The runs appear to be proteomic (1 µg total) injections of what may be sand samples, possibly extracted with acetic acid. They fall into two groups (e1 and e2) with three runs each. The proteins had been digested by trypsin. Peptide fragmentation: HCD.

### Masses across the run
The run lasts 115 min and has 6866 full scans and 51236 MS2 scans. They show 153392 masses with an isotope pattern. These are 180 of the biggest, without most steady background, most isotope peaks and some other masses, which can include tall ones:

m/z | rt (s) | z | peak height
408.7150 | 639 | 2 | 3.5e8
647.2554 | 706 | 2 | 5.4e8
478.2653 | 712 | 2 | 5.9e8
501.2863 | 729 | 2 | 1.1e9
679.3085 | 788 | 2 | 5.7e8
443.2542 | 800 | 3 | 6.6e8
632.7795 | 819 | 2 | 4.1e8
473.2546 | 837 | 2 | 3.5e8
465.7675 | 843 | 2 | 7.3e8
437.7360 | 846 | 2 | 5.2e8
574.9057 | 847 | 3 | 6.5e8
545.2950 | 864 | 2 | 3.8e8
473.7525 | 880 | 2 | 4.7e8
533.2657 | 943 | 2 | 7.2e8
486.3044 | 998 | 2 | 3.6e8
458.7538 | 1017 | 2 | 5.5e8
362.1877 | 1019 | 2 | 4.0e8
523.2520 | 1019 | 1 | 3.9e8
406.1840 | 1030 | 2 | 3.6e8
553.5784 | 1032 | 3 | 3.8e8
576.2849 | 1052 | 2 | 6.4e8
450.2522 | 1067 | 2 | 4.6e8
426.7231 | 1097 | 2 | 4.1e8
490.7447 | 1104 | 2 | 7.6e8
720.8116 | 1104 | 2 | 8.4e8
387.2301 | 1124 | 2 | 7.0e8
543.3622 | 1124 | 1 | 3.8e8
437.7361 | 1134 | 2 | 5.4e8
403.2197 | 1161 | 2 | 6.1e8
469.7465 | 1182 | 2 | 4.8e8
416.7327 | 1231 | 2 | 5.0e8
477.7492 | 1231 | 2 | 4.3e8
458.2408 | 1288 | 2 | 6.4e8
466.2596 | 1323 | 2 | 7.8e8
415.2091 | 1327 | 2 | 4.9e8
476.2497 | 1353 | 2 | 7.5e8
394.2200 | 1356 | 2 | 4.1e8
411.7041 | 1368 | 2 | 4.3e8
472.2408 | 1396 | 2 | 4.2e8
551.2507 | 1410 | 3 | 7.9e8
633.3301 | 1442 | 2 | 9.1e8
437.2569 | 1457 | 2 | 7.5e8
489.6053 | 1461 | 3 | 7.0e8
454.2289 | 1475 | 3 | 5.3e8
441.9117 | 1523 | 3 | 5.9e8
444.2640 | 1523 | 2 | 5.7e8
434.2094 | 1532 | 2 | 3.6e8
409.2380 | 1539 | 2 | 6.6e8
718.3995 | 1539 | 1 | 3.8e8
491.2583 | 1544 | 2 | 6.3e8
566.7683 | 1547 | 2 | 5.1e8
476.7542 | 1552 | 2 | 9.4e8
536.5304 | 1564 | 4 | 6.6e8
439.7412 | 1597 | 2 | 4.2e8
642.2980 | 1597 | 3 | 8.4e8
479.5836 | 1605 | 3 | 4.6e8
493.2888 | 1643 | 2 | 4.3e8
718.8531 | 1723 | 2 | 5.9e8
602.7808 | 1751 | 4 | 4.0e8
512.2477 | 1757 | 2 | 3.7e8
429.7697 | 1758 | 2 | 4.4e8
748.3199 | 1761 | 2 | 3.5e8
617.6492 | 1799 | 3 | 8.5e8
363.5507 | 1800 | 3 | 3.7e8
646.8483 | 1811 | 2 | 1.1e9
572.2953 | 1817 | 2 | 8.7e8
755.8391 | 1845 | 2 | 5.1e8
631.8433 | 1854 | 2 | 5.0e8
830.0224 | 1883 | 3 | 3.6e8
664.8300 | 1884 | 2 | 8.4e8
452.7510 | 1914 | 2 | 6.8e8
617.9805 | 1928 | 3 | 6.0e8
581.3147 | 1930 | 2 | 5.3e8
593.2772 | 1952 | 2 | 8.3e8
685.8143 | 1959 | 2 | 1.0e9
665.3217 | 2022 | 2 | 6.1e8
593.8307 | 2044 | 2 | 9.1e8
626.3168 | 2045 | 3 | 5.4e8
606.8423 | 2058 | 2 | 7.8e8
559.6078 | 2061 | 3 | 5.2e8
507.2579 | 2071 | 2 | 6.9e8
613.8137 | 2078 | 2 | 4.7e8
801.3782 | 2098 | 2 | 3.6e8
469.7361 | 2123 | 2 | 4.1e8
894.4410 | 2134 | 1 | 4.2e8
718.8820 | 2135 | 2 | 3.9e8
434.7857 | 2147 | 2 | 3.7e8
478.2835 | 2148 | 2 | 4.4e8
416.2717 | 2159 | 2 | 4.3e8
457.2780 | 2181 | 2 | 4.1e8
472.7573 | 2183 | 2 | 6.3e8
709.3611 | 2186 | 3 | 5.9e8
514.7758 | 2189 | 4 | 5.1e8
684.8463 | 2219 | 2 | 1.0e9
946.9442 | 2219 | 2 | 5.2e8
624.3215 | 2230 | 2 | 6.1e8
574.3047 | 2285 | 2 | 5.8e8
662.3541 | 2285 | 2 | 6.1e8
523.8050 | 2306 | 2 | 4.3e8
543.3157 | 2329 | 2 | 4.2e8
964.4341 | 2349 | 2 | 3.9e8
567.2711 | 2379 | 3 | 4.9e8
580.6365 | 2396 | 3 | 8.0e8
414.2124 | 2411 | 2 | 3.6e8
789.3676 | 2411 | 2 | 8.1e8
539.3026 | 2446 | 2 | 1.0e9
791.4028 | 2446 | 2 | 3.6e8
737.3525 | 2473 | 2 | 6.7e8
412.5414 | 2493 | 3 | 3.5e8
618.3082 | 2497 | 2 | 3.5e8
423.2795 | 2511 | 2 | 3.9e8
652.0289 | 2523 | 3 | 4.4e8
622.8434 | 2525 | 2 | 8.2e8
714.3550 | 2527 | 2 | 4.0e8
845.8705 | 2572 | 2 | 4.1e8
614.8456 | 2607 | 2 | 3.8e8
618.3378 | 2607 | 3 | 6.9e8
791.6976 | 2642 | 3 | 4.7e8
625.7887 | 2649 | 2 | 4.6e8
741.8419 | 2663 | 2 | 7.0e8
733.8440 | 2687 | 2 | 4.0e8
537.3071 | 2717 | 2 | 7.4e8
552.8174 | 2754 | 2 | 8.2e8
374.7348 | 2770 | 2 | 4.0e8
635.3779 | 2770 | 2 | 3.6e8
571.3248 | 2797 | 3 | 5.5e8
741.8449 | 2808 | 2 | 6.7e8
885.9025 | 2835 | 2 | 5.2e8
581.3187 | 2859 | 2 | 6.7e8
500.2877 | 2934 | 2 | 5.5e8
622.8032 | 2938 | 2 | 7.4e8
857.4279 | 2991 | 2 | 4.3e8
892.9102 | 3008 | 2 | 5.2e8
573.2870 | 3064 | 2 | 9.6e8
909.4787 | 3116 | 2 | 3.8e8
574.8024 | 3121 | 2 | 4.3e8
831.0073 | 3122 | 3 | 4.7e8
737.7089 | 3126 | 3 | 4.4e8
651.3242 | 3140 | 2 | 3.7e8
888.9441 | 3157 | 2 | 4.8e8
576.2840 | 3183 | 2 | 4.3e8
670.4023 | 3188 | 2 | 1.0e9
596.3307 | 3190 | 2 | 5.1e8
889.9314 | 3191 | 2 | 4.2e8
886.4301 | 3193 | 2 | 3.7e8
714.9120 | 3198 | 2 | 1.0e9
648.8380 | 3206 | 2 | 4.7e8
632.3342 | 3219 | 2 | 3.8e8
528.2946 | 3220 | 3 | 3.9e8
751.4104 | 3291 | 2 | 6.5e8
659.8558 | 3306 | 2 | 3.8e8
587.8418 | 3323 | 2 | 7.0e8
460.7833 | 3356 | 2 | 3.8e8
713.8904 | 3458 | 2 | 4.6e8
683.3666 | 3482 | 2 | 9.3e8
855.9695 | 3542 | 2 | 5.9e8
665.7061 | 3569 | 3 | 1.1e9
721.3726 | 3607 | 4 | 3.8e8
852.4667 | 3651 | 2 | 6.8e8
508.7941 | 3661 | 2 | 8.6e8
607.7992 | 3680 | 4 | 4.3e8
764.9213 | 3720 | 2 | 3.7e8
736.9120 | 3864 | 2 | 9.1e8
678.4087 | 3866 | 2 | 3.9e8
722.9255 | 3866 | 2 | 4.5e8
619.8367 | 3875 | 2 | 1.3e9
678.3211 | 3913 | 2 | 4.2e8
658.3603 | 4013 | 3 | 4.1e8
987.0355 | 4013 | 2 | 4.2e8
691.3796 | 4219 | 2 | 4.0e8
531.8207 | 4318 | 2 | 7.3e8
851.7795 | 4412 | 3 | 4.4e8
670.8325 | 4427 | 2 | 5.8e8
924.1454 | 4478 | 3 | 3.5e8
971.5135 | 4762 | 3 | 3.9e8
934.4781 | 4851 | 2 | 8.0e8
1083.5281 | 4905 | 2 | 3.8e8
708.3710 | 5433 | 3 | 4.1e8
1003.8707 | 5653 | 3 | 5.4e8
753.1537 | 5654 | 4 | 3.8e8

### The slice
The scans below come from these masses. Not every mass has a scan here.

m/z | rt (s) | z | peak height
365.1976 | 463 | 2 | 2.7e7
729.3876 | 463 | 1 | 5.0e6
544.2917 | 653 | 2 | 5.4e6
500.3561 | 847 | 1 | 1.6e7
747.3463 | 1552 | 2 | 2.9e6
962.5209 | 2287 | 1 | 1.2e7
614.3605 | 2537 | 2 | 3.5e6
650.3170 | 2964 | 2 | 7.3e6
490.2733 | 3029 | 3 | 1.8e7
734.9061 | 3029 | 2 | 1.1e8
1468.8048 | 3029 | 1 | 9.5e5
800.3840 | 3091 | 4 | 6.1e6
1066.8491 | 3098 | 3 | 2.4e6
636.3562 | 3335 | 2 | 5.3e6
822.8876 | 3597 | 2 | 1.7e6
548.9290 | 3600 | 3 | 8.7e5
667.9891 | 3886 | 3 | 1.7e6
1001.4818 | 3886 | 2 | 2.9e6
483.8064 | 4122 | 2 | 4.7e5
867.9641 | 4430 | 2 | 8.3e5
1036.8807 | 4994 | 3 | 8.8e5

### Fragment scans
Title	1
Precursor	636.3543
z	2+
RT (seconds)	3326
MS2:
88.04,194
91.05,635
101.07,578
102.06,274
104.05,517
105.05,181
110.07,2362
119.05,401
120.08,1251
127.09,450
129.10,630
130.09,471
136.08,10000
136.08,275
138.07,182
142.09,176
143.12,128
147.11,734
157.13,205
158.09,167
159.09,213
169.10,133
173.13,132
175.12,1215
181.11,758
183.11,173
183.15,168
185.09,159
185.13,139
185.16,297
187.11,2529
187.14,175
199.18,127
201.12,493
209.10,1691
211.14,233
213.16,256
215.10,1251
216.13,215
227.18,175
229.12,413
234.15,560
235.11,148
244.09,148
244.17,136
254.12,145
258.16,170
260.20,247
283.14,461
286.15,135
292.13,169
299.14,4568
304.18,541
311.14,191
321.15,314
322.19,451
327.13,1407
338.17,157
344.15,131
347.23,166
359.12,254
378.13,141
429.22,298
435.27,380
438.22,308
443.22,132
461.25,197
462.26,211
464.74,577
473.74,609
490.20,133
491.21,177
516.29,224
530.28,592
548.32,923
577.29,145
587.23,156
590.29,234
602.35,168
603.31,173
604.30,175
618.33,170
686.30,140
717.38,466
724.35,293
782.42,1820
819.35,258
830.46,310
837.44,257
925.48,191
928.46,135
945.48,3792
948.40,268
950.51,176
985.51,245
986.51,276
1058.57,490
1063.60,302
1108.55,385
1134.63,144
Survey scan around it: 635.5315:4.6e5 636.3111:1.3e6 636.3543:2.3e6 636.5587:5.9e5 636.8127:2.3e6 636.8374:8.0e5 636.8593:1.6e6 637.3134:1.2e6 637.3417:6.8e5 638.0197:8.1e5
Assigned peaks: 88.04: immonium D | 110.07: immonium H | 120.08: immonium F | 129.10: y1-H2O | 130.09: y1-NH3 | 147.11: y1 | 181.11: a2 | 209.10: b2 | 216.13: y2-H2O | 234.15: y2 | 304.18: b3-H2O | 322.19: b3 | 347.23: y3 | 435.27: b4 | 462.26: y4 | 577.29: y5 | 724.35: y6 | 837.44: y7 | 925.48: b8 | 950.51: y8 | 1063.60: y9 | 1134.63: y10
First choice: HALIIFDDLSK
Est. probability: 0.99
Likely co-fragmented peptide: DVLDLDDQVLK, charge 2, m/z 636.84; its peaks: 215.10: b2 | 260.20: y2 | 443.22: b4 | 602.35: y5 | 717.38: y6 | 830.46: y7 | 945.48: y8 | 1058.57: y9

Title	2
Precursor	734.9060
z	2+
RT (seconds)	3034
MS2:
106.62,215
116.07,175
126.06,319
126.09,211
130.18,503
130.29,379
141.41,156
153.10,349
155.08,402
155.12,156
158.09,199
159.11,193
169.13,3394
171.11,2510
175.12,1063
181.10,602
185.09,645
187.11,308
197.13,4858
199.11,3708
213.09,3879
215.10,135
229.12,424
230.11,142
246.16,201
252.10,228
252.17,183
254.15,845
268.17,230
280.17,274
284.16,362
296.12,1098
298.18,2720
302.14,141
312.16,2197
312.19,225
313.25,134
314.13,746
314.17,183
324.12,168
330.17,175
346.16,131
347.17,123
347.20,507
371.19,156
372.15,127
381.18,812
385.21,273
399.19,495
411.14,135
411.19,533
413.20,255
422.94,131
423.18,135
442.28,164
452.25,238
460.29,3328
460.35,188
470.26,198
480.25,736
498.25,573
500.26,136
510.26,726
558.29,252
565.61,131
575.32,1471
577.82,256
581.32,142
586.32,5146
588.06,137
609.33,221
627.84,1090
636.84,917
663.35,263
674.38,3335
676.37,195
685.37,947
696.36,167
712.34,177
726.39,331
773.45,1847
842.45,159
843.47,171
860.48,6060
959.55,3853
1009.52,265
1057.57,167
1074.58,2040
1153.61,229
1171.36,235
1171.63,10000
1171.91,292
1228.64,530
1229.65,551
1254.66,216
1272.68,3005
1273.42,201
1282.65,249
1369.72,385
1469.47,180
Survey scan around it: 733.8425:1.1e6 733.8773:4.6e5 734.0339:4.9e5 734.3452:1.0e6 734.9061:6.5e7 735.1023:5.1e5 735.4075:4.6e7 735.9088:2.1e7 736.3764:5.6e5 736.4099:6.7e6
Assigned peaks: 158.09: y1-NH3 | 159.11: VS-CO internal | 169.13: a2 | 171.11: PT-CO internal | 175.12: y1 | 181.10: PT-H2O internal | 185.09: PD-CO internal | 187.11: VS internal | 197.13: b2 | 199.11: PT internal | 213.09: PD internal | 215.10: DV internal | 229.12: DL internal | 246.16: y2 | 280.17: b3-H2O | 296.12: TPD-H2O internal | 298.18: b3 | 302.14: DVS internal | 312.16: PDV internal | 314.13: TPD internal | 314.17: VVD internal | 330.17: y3-NH3 | 347.20: y3 | 399.19: PDVS internal | 411.19: PTPD internal | 413.20: TPDV internal | 442.28: y4-H2O | 460.29: y4 | 498.25: PDVSV internal | 510.26: b5 | 558.29: y5-NH3 | 575.32: y5 | 586.32: y11^2 | 609.33: b6 | 627.84: y12-H2O^2 | 636.84: y12^2 | 674.38: y6 | 676.37: y13-H2O^2 | 685.37: y13^2 | 696.36: b7 | 726.39: parent-NH3^2 | 773.45: y7 | 860.48: y8 | 959.55: y9 | 1009.52: b10 | 1074.58: y10 | 1153.61: y11-H2O | 1171.63: y11 | 1272.68: y12
First choice: VPTPDVSVVDLTAR
Est. probability: 0.99

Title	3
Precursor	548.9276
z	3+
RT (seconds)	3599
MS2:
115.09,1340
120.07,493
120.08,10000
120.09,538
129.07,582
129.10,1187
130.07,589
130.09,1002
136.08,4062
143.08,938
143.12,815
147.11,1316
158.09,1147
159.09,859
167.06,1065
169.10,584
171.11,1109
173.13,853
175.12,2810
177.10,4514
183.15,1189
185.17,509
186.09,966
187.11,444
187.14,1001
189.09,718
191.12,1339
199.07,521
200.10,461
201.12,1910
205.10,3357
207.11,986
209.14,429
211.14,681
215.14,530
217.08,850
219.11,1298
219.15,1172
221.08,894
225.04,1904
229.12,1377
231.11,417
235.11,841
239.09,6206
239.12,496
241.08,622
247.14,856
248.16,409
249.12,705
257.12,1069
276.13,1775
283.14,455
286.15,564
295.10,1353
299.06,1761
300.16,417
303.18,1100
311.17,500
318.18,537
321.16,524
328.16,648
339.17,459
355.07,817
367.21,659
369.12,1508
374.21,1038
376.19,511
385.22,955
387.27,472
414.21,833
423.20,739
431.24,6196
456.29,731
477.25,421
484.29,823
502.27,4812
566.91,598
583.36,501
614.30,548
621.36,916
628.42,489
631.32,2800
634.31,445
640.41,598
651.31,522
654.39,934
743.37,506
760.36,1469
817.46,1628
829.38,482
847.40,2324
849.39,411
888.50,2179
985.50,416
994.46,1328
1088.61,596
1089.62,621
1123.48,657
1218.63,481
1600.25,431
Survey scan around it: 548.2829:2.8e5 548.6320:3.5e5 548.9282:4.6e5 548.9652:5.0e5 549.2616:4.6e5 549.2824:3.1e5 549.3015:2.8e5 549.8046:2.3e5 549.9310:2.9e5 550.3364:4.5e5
Assigned peaks: 120.08: immonium F | 158.09: y1-NH3 | 175.12: y1 | 177.10: a2 | 200.10: AGA internal | 205.10: b2 | 257.12: GAQ internal | 276.13: b3 | 286.15: y2-NH3 | 303.18: y2 | 318.18: AFV internal | 328.16: AGAQ internal | 374.21: y3 | 376.19: FVE internal | 414.21: y4-NH3 | 423.20: b4 | 431.24: y4 | 502.27: y5 | 631.32: y6 | 651.31: b6 | 760.36: y7 | 829.38: y8-H2O | 847.40: y8 | 994.46: y9 | 1123.48: y10
First choice: GFAFVEFSEEAGAQR
Est. probability: 0.99

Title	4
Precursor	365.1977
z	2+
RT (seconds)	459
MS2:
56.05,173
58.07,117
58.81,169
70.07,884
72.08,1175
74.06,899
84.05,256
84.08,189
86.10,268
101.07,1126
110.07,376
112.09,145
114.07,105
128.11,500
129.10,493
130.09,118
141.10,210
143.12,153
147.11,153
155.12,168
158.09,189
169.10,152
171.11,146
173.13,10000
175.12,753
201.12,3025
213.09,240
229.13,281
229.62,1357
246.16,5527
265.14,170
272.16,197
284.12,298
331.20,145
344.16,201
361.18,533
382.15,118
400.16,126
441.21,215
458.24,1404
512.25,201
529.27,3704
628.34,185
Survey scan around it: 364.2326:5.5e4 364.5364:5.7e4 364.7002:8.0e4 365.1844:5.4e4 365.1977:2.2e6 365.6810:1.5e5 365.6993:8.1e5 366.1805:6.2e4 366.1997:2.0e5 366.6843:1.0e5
Assigned peaks: 70.07: immonium P | 72.08: immonium V | 74.06: a1 | 112.09: immonium R-NH3 | 141.10: AP-CO internal | 143.12: VA-CO internal | 158.09: y1-NH3 | 169.10: AP internal | 171.11: VA internal | 173.13: a2 | 175.12: y1 | 201.12: b2 | 213.09: PD internal | 229.13: y2-NH3 | 229.62: y4^2 | 246.16: y2 | 265.14: y5^2 | 272.16: b3 | 284.12: APD internal | 344.16: y3-NH3 | 361.18: y3 | 441.21: y4-NH3 | 458.24: y4 | 512.25: y5-NH3 | 529.27: y5 | 628.34: y6
First choice: TVAPDAR
Est. probability: 0.99

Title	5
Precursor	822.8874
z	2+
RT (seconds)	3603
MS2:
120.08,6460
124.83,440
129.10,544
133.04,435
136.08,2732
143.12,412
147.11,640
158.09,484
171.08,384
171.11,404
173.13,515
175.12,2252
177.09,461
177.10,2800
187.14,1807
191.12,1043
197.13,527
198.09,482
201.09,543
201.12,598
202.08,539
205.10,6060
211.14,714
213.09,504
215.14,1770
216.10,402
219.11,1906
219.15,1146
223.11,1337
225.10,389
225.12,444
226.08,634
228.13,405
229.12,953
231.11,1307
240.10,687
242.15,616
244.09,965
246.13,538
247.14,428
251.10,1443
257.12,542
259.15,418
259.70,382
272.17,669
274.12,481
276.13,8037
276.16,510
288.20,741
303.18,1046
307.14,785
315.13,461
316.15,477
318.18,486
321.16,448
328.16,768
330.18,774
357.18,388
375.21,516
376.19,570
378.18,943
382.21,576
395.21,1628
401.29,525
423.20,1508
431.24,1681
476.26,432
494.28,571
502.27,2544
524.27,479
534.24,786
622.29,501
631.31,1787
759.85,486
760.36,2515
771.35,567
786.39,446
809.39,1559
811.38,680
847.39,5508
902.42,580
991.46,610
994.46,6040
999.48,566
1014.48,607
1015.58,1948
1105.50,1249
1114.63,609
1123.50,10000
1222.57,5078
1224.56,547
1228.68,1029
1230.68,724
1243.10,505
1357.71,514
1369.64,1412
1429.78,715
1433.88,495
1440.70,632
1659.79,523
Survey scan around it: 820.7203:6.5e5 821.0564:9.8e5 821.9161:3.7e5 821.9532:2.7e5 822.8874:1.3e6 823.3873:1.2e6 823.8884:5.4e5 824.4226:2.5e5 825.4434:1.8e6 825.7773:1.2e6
The same neutral mass as scan 3, at another charge and at about the same time. Shared peaks include that scan's y2, y4, y5, y6, y7, y8, y9 and y10.
Assigned peaks: 120.08: immonium F | 158.09: y1-NH3 | 175.12: y1 | 177.10: a2 | 191.12: FA-CO internal | 201.09: EA internal | 201.12: VE-CO internal | 205.10: b2 | 219.11: FA internal | 219.15: FV-CO internal | 229.12: VE internal | 247.14: FV internal | 257.12: GAQ internal | 276.13: b3 | 303.18: y2 | 318.18: AFV internal | 328.16: AGAQ internal | 376.19: FVE internal | 395.21: a4 | 423.20: b4 | 431.24: y4 | 502.27: y5 | 631.31: y6 | 760.36: y7 | 847.39: y8 | 994.46: y9 | 1105.50: y10-H2O | 1123.50: y10 | 1222.57: y11 | 1369.64: y12
First choice: GFAFVEFSEEAGAQR
Est. probability: 0.99

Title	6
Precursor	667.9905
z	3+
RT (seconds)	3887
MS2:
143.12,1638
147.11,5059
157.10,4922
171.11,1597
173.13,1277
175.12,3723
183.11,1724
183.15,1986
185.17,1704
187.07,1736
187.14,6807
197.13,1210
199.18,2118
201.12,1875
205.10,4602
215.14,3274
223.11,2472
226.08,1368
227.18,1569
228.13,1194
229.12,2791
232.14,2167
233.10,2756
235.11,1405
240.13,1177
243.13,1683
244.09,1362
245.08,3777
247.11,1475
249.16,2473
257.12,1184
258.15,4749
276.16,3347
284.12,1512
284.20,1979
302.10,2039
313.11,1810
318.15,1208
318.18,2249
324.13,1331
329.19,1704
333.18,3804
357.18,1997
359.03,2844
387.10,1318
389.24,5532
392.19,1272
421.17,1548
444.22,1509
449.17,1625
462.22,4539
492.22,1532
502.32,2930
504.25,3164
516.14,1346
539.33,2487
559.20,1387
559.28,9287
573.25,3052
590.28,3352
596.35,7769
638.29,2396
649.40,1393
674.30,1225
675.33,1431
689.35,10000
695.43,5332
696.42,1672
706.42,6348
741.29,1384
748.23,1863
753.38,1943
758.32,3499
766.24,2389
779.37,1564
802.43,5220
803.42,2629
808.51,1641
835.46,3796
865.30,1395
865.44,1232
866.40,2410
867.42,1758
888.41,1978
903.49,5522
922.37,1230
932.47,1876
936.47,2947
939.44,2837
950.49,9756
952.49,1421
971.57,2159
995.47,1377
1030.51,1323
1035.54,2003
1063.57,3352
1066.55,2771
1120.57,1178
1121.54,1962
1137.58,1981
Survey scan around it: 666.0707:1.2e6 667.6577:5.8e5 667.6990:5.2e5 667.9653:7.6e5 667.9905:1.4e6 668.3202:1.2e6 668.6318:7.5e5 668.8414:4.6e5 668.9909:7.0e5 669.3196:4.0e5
Assigned peaks: 143.12: a2 | 147.11: y1 | 171.11: b2 | 228.13: b3 | 258.15: y2-H2O | 276.16: y2 | 302.10: DEG internal | 318.18: GFL internal | 389.24: y3 | 392.19: YLD internal | 449.17: DEGF internal | 502.32: y4 | 649.40: y5 | 706.42: y6 | 758.32: b8-H2O | 835.46: y7 | 922.37: b9-NH3 | 932.47: y8-H2O | 950.49: y8 | 1063.57: y9
First choice: LGGSMNESYLDEGFLLEK
Est. probability: 0.99

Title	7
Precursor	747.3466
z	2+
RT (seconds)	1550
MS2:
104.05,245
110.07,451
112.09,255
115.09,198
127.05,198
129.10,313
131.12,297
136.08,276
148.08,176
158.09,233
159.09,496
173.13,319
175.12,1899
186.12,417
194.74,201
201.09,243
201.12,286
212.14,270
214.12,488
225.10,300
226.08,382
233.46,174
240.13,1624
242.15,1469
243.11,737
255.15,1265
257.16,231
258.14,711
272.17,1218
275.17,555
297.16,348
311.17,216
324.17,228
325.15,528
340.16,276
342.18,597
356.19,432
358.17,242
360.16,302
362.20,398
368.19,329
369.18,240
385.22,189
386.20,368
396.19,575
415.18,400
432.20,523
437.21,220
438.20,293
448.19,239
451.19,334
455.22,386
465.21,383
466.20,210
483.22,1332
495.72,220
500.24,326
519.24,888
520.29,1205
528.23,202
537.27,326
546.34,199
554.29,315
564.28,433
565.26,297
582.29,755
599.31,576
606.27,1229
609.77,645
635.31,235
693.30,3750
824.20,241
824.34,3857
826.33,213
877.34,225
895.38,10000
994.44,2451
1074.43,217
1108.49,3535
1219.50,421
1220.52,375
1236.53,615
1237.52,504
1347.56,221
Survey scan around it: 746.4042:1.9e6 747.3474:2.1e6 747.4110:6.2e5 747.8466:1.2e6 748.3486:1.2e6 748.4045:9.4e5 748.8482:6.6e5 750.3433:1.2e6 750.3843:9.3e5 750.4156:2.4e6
Assigned peaks: 104.05: immonium M | 112.09: immonium R-NH3 | 127.05: b2-H2O | 158.09: y1-NH3 | 173.13: SL-CO internal | 175.12: y1 | 186.12: NV-CO internal | 201.12: SL internal | 214.12: NV internal | 240.13: b3-H2O | 242.15: LQ internal | 243.11: QN internal | 255.15: y2-NH3 | 258.14: b3 | 272.17: y2 | 342.18: QNV internal | 356.19: LQN internal | 368.19: b4-H2O | 369.18: b4-NH3 | 386.20: b4 | 415.18: y3-NH3 | 432.20: y3 | 448.19: y8^2 | 483.22: b5-NH3 | 500.24: b5 | 519.24: y4 | 582.29: b6-NH3 | 599.31: b6 | 606.27: y5 | 609.77: y11-H2O^2 | 693.30: y6 | 824.34: y7 | 895.38: y8 | 994.44: y9 | 1108.49: y10 | 1219.50: y11-NH3 | 1236.53: y11
First choice: GSLQNVAMSSSC(+57.02)PR
Est. probability: 0.99

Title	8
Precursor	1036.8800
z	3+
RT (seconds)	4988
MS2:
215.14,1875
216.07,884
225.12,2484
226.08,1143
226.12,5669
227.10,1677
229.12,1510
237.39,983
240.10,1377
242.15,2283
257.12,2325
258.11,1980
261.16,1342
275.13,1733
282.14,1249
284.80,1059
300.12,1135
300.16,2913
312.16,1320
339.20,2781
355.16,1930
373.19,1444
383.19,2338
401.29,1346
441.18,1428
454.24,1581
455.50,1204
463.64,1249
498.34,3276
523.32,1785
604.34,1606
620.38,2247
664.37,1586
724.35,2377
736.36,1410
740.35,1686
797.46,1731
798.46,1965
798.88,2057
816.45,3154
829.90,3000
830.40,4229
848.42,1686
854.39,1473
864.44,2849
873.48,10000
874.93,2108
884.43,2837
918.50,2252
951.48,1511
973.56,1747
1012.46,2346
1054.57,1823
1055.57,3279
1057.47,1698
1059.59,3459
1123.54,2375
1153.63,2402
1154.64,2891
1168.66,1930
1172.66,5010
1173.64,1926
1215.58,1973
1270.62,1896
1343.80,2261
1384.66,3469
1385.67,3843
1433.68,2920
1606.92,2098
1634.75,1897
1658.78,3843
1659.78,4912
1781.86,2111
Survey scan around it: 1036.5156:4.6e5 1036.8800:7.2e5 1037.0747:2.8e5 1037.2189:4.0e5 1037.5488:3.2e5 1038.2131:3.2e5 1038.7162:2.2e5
Assigned peaks: 215.14: b2 | 242.15: VAA internal | 258.11: AAD internal | 282.14: IGE-H2O internal | 300.16: IGE internal | 312.16: PDV internal | 383.19: PDVA internal | 401.29: y3 | 798.88: b14^2 | 816.45: y8 | 848.42: b15^2 | 873.48: y9 | 874.93: b16-H2O^2 | 1059.59: y11 | 1123.54: b10 | 1154.64: y12-H2O | 1172.66: y12 | 1270.62: b11 | 1384.66: b12 | 1385.67: b12 M+1
First choice: LTIGELHC(+57.02)AQFNPDVAAVLSVGGTAADLIR
Est. probability: 0.90

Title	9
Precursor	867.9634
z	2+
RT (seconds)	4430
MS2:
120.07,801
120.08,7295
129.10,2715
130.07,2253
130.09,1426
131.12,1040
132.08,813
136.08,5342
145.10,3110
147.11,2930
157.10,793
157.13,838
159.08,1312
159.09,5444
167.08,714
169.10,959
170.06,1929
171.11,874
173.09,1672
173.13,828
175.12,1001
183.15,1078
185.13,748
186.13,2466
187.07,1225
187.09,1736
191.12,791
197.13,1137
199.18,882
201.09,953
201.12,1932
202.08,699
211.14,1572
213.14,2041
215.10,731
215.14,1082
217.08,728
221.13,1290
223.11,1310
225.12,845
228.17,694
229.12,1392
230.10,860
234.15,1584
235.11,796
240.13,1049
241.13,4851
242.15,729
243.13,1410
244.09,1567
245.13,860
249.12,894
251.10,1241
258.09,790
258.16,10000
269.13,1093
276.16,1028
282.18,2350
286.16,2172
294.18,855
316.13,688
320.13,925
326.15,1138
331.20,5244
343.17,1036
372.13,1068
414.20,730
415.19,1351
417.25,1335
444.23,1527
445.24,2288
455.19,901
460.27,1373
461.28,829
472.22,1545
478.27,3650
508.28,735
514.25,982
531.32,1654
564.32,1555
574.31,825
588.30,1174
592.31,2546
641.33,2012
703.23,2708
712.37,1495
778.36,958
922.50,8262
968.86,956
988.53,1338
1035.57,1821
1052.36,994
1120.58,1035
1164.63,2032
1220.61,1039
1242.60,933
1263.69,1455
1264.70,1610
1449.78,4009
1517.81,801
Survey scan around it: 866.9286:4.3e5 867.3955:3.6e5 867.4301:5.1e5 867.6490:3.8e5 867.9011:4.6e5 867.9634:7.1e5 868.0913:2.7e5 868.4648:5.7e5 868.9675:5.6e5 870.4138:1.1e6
Assigned peaks: 120.08: immonium F | 129.10: y1-H2O | 130.09: y1-NH3 | 136.08: immonium Y | 147.11: y1 | 157.10: VG internal | 157.13: LA-CO internal | 159.09: immonium W | 183.15: IP-CO internal | 185.13: LA internal | 187.07: GE internal | 201.12: EV-CO internal | 211.14: IP internal | 215.14: EI-CO internal | 225.12: EI-H2O internal | 229.12: EV internal | 234.15: y2 | 235.11: AY internal | 243.13: EI internal | 245.13: FP internal | 258.16: a2 | 282.18: PLA internal | 286.16: b2 | 331.20: y3 | 343.17: b3 | 444.23: a4 | 445.24: PLAY internal | 472.22: b4 | 478.27: y4 | 574.31: y10-NH3^2 | 592.31: PLAYF internal | 641.33: y5 | 712.37: y6 | 922.50: y8 | 1035.57: y9 | 1164.63: y10 | 1263.69: y11 | 1449.78: y13
First choice: WVGEVEIPLAYFPSK
Est. probability: 0.99

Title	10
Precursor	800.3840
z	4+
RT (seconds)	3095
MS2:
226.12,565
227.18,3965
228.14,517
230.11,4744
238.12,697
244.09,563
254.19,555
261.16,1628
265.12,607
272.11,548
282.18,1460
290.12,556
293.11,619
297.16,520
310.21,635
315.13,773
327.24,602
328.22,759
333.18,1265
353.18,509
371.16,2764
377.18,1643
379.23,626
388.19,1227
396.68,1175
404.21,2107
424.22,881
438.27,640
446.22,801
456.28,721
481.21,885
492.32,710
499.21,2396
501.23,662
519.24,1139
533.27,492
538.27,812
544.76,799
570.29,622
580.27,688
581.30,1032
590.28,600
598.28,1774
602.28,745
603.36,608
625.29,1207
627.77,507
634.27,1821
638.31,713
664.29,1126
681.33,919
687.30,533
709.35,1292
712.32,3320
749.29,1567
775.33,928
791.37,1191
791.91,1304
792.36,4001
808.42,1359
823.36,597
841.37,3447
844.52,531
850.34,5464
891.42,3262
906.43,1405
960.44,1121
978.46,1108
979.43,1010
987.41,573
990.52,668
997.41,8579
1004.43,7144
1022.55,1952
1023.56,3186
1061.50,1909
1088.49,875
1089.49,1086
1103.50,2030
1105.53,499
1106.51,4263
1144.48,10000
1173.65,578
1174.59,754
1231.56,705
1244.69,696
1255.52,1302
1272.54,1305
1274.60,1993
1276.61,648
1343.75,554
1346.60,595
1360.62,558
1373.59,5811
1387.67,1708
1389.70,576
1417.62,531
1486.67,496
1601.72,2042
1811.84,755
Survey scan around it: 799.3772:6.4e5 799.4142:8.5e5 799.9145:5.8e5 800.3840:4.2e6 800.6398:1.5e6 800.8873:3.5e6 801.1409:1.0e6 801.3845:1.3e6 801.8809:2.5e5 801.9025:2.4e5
Assigned peaks: 261.16: y2 | 282.18: PAI internal | 297.16: QPA internal | 315.13: ADQ internal | 371.16: PSAD internal | 379.23: PAIP internal | 396.68: b6^2 | 424.22: y3 | 446.22: b7^2 | 481.21: b8-NH3^2 | 492.32: PAIPL internal | 499.21: PSADQ internal | 501.23: b4 | 538.27: y4 | 544.76: b9-H2O^2 | 598.28: PSADQV internal | 602.28: b10^2 | 625.29: y5 | 664.29: b5 | 712.32: y6 | 775.33: b6-NH3 | 792.36: b6 | 823.36: y7-H2O | 841.37: y7 | 891.42: b7 | 906.43: y16^2 | 960.44: b8-H2O | 978.46: b8 | 987.41: y8-NH3 | 1004.43: y8 | 1088.49: b9-H2O | 1089.49: b9-NH3 | 1103.50: y9 | 1106.51: b9 | 1231.56: y10 | 1274.60: b11 | 1346.60: y11 | 1387.67: b12 | 1417.62: y12 | 1601.72: y14 | 1811.84: y16
First choice: KEENYQVSQPAIPLPSADQVYESSNYNK
Est. probability: 0.90

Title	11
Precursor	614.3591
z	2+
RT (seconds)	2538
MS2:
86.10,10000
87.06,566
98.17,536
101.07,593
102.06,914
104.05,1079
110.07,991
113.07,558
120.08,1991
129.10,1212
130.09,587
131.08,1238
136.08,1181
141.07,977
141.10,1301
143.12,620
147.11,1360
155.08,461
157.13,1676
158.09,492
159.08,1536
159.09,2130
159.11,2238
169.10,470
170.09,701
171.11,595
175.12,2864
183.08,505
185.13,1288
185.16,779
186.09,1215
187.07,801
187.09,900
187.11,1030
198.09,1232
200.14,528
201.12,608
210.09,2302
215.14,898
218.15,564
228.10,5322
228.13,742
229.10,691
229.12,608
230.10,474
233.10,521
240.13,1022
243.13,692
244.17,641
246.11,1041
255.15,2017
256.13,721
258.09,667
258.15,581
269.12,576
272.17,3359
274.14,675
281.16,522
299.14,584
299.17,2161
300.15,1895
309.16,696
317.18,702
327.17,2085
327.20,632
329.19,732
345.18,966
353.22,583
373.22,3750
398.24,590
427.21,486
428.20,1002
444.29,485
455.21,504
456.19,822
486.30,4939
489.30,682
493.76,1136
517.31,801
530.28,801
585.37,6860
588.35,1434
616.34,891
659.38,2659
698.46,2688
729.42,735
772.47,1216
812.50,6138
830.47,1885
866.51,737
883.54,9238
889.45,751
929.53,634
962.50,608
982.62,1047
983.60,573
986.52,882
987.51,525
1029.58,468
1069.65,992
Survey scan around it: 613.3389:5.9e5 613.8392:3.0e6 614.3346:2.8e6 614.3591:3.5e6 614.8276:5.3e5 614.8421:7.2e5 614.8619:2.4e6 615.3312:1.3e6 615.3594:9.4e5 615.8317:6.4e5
Assigned peaks: 86.10: immonium L/I | 87.06: immonium N | 131.08: a2 | 141.07: b2-H2O | 143.12: VA-CO internal | 158.09: y1-NH3 | 159.08: b2 | 159.11: SV-CO internal | 169.10: SV-H2O internal | 171.11: VA internal | 175.12: y1 | 186.09: AN internal | 187.11: SV internal | 200.14: NL-CO internal | 215.14: LT internal | 228.10: b3-H2O | 228.13: NL internal | 240.13: SVA-H2O internal | 246.11: b3 | 255.15: y2-NH3 | 256.13: SSV-H2O internal | 258.15: SVA internal | 272.17: y2 | 274.14: SSV internal | 299.17: ANL internal | 317.18: a4 | 327.17: b4-H2O | 327.20: NLV internal | 345.18: b4 | 373.22: y3 | 398.24: y7-NH3^2 | 486.30: y4 | 585.37: y5 | 698.46: y6 | 812.50: y7 | 866.51: y8-NH3 | 883.54: y8
First choice: ASSVANLVLTPR
Est. probability: 0.99

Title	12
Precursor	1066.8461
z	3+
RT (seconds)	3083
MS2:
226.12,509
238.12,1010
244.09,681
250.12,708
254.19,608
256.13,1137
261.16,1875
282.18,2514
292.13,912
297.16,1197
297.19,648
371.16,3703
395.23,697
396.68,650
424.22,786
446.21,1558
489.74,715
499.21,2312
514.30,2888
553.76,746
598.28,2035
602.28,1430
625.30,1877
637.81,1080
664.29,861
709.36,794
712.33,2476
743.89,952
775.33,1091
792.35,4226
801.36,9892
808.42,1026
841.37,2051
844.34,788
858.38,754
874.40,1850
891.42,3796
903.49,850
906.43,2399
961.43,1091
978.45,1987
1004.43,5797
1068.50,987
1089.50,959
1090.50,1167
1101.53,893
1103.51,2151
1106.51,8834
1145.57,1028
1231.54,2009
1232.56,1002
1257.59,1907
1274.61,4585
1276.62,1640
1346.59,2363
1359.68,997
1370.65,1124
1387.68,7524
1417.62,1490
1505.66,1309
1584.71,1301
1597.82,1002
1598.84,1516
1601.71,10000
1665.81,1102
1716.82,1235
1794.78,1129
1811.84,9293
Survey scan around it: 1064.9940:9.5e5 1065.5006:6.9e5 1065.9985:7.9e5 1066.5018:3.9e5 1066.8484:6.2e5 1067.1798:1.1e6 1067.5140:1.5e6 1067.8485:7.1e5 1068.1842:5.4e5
The same neutral mass as scan 10, at another charge and at about the same time. The peaks in common include scan 10's y8, y9, y10, y11, y12, y14, y16 and y16^2.
Assigned peaks: 226.12: QP internal | 238.12: PSA-H2O internal | 244.09: EN internal | 256.13: PSA internal | 261.16: y2 | 282.18: PAI internal | 292.13: YQ internal | 297.16: QPA internal | 371.16: PSAD internal | 396.68: b6^2 | 424.22: y3 | 446.21: b7^2 | 489.74: b8^2 | 499.21: PSADQ internal | 553.76: b9^2 | 598.28: PSADQV internal | 602.28: b10^2 | 625.30: y5 | 637.81: b11^2 | 664.29: b5 | 712.33: y6 | 775.33: b6-NH3 | 792.35: b6 | 801.36: y14^2 | 841.37: y7 | 874.40: b7-NH3 | 891.42: b7 | 906.43: y16^2 | 961.43: b8-NH3 | 978.45: b8 | 1004.43: y8 | 1089.50: b9-NH3 | 1090.50: b9-NH3 M+1 | 1103.51: y9 | 1106.51: b9 | 1145.57: y21-H2O^2 | 1231.54: y10 | 1257.59: b11-NH3 | 1274.61: b11 | 1346.59: y11 | 1359.68: a12 | 1370.65: b12-NH3 | 1387.68: b12 | 1417.62: y12 | 1584.71: y14-NH3 | 1597.82: b14 | 1601.71: y14 | 1794.78: y16-NH3 | 1811.84: y16
First choice: KEENYQVSQPAIPLPSADQVYESSNYNK
Est. probability: 0.99

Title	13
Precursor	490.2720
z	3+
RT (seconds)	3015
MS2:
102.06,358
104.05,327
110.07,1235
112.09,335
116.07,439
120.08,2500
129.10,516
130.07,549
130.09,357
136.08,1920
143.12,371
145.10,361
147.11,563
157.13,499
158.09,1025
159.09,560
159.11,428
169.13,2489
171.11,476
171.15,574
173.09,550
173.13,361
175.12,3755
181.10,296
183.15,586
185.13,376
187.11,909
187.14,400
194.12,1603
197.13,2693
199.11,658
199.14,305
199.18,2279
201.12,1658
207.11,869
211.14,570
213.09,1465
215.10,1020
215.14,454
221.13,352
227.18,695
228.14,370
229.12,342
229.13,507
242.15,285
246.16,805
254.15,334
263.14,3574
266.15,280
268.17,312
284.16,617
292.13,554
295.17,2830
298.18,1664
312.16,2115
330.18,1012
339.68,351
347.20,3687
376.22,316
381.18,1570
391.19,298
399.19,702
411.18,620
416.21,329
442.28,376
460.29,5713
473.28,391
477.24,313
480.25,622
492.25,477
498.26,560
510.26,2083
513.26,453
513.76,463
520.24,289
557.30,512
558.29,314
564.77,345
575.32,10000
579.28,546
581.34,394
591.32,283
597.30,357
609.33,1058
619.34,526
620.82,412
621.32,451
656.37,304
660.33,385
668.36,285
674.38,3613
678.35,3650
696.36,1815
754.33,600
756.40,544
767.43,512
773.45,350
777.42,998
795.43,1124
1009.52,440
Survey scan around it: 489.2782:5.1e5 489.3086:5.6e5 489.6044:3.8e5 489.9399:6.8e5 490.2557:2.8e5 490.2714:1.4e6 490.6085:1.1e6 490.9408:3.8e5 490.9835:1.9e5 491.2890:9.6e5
The same neutral mass as scan 2, in a different charge state and at about the same time. Recurring here: that scan's b10, y1, y2, y3, y4, y5, y6 and y7.
Assigned peaks: 112.09: immonium R-NH3 | 145.10: TA-CO internal | 158.09: y1-NH3 | 159.11: VS-CO internal | 169.13: a2 | 171.11: PT-CO internal | 171.15: VV-CO internal | 173.09: TA internal | 175.12: y1 | 181.10: PT-H2O internal | 187.11: VS internal | 187.14: LT-CO internal | 197.13: b2 | 199.11: PT internal | 199.14: VV internal | 201.12: DL-CO internal | 213.09: PD internal | 215.10: DV internal | 215.14: LT internal | 229.12: DL internal | 229.13: y2-NH3 | 246.16: y2 | 298.18: b3 | 312.16: PDV internal | 330.18: y3-NH3 | 347.20: y3 | 399.19: PDVS internal | 442.28: y4-H2O | 460.29: y4 | 492.25: b5-H2O | 498.26: PDVSV internal | 510.26: b5 | 557.30: y5-H2O | 558.29: y5-NH3 | 575.32: y5 | 591.32: b6-H2O | 609.33: b6 | 656.37: y6-H2O | 668.36: a7 | 674.38: y6 | 678.35: b7-H2O | 696.36: b7 | 767.43: a8 | 773.45: y7 | 777.42: b8-H2O | 795.43: b8 | 1009.52: b10
First choice: VPTPDVSVVDLTAR
Est. probability: 0.98

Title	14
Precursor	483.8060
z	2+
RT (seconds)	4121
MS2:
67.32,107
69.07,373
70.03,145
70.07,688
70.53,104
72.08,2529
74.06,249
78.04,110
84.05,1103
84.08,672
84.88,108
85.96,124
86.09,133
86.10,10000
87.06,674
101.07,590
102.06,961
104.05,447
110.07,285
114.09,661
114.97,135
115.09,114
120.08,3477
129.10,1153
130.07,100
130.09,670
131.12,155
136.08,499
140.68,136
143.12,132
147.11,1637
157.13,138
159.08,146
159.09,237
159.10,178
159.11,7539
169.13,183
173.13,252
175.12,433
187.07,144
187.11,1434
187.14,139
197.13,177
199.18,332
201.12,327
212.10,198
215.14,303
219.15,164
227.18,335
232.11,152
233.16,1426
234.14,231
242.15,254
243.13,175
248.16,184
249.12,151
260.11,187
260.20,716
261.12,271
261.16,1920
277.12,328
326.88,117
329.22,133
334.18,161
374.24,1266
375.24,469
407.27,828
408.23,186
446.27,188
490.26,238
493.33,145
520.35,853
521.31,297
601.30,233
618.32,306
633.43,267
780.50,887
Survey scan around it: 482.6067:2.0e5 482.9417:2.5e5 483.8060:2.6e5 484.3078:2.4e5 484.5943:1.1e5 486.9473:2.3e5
Assigned peaks: 72.08: immonium V | 84.08: immonium K-NH3 | 86.10: immonium L/I | 120.08: immonium F | 129.10: y1-H2O | 130.09: y1-NH3 | 147.11: y1 | 159.11: a2 | 187.11: b2 | 199.18: II-CO internal | 227.18: II internal | 233.16: FI-CO internal | 260.20: y2 | 261.16: FI internal | 334.18: b3 | 374.24: FII internal | 407.27: y3 | 520.35: y4 | 521.31: FIIF internal | 633.43: y5 | 780.50: y6
First choice: SVFIIFLK
Est. probability: 0.99

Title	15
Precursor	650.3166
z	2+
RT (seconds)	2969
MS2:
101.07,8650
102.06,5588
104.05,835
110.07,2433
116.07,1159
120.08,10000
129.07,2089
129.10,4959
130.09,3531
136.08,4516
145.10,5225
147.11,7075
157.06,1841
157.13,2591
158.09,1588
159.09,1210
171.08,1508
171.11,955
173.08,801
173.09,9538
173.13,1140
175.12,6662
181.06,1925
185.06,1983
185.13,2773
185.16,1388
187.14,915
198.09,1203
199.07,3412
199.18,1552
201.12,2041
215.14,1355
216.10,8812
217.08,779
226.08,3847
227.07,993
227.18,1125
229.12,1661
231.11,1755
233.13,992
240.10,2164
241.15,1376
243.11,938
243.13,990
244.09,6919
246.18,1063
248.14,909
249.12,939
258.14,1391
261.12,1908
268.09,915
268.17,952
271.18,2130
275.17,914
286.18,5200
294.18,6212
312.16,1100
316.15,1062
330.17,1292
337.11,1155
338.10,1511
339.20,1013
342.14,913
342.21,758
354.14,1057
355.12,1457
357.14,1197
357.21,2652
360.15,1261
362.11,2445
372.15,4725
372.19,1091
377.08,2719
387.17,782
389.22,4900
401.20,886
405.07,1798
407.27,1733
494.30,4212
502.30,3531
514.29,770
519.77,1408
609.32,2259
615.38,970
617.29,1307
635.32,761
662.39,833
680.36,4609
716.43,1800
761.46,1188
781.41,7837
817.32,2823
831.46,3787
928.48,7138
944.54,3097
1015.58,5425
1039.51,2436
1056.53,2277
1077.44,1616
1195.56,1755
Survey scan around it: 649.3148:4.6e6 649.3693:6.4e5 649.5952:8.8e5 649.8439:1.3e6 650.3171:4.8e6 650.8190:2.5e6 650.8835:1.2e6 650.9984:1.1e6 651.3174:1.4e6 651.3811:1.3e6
Assigned peaks: 101.07: immonium Q | 102.06: immonium E | 120.08: immonium F | 129.10: y1-H2O | 130.09: y1-NH3 | 147.11: y1 | 216.10: a2 | 226.08: b2-H2O | 227.07: b2-NH3 | 244.09: b2 | 294.18: y2 | 316.15: DSL internal | 354.14: b3-H2O | 355.12: b3-NH3 | 372.15: b3 | 407.27: y3 | 494.30: y4 | 519.77: y9-H2O^2 | 609.32: y5 | 680.36: y6 | 781.41: y7 | 928.48: y8 | 1039.51: y9-NH3 | 1056.53: y9
First choice: NEQFTADSLFK
Est. probability: 0.99
Likely co-fragmented peptide: TAIAIDTIINQK, charge 2, m/z 650.88; its peaks: 173.09: b2 | 275.17: y2 | 286.18: b3 | 357.21: b4 | 389.22: y3 | 502.30: y4 | 615.38: y5 | 716.43: y6 | 831.46: y7 | 944.54: y8 | 1015.58: y9

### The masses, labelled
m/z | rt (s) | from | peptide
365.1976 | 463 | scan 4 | TVAPDAR
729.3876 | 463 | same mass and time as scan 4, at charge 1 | TVAPDAR
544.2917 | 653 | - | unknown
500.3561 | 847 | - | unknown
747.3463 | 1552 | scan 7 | GSLQNVAMSSSC(+57.02)PR
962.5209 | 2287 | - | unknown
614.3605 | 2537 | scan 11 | ASSVANLVLTPR
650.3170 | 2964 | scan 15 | NEQFTADSLFK
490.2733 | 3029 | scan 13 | VPTPDVSVVDLTAR
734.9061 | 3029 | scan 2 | VPTPDVSVVDLTAR
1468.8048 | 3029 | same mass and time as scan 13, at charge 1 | VPTPDVSVVDLTAR
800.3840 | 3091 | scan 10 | KEENYQVSQPAIPLPSADQVYESSNYNK
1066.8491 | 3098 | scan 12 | KEENYQVSQPAIPLPSADQVYESSNYNK
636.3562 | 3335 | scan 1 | HALIIFDDLSK
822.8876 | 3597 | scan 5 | GFAFVEFSEEAGAQR
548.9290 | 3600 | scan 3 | GFAFVEFSEEAGAQR
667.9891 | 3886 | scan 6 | LGGSMNESYLDEGFLLEK
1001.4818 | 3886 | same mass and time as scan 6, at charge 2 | LGGSMNESYLDEGFLLEK
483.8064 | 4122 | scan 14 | SVFIIFLK
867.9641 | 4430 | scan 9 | WVGEVEIPLAYFPSK
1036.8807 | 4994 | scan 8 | LTIGELHC(+57.02)AQFNPDVAAVLSVGGTAADLIR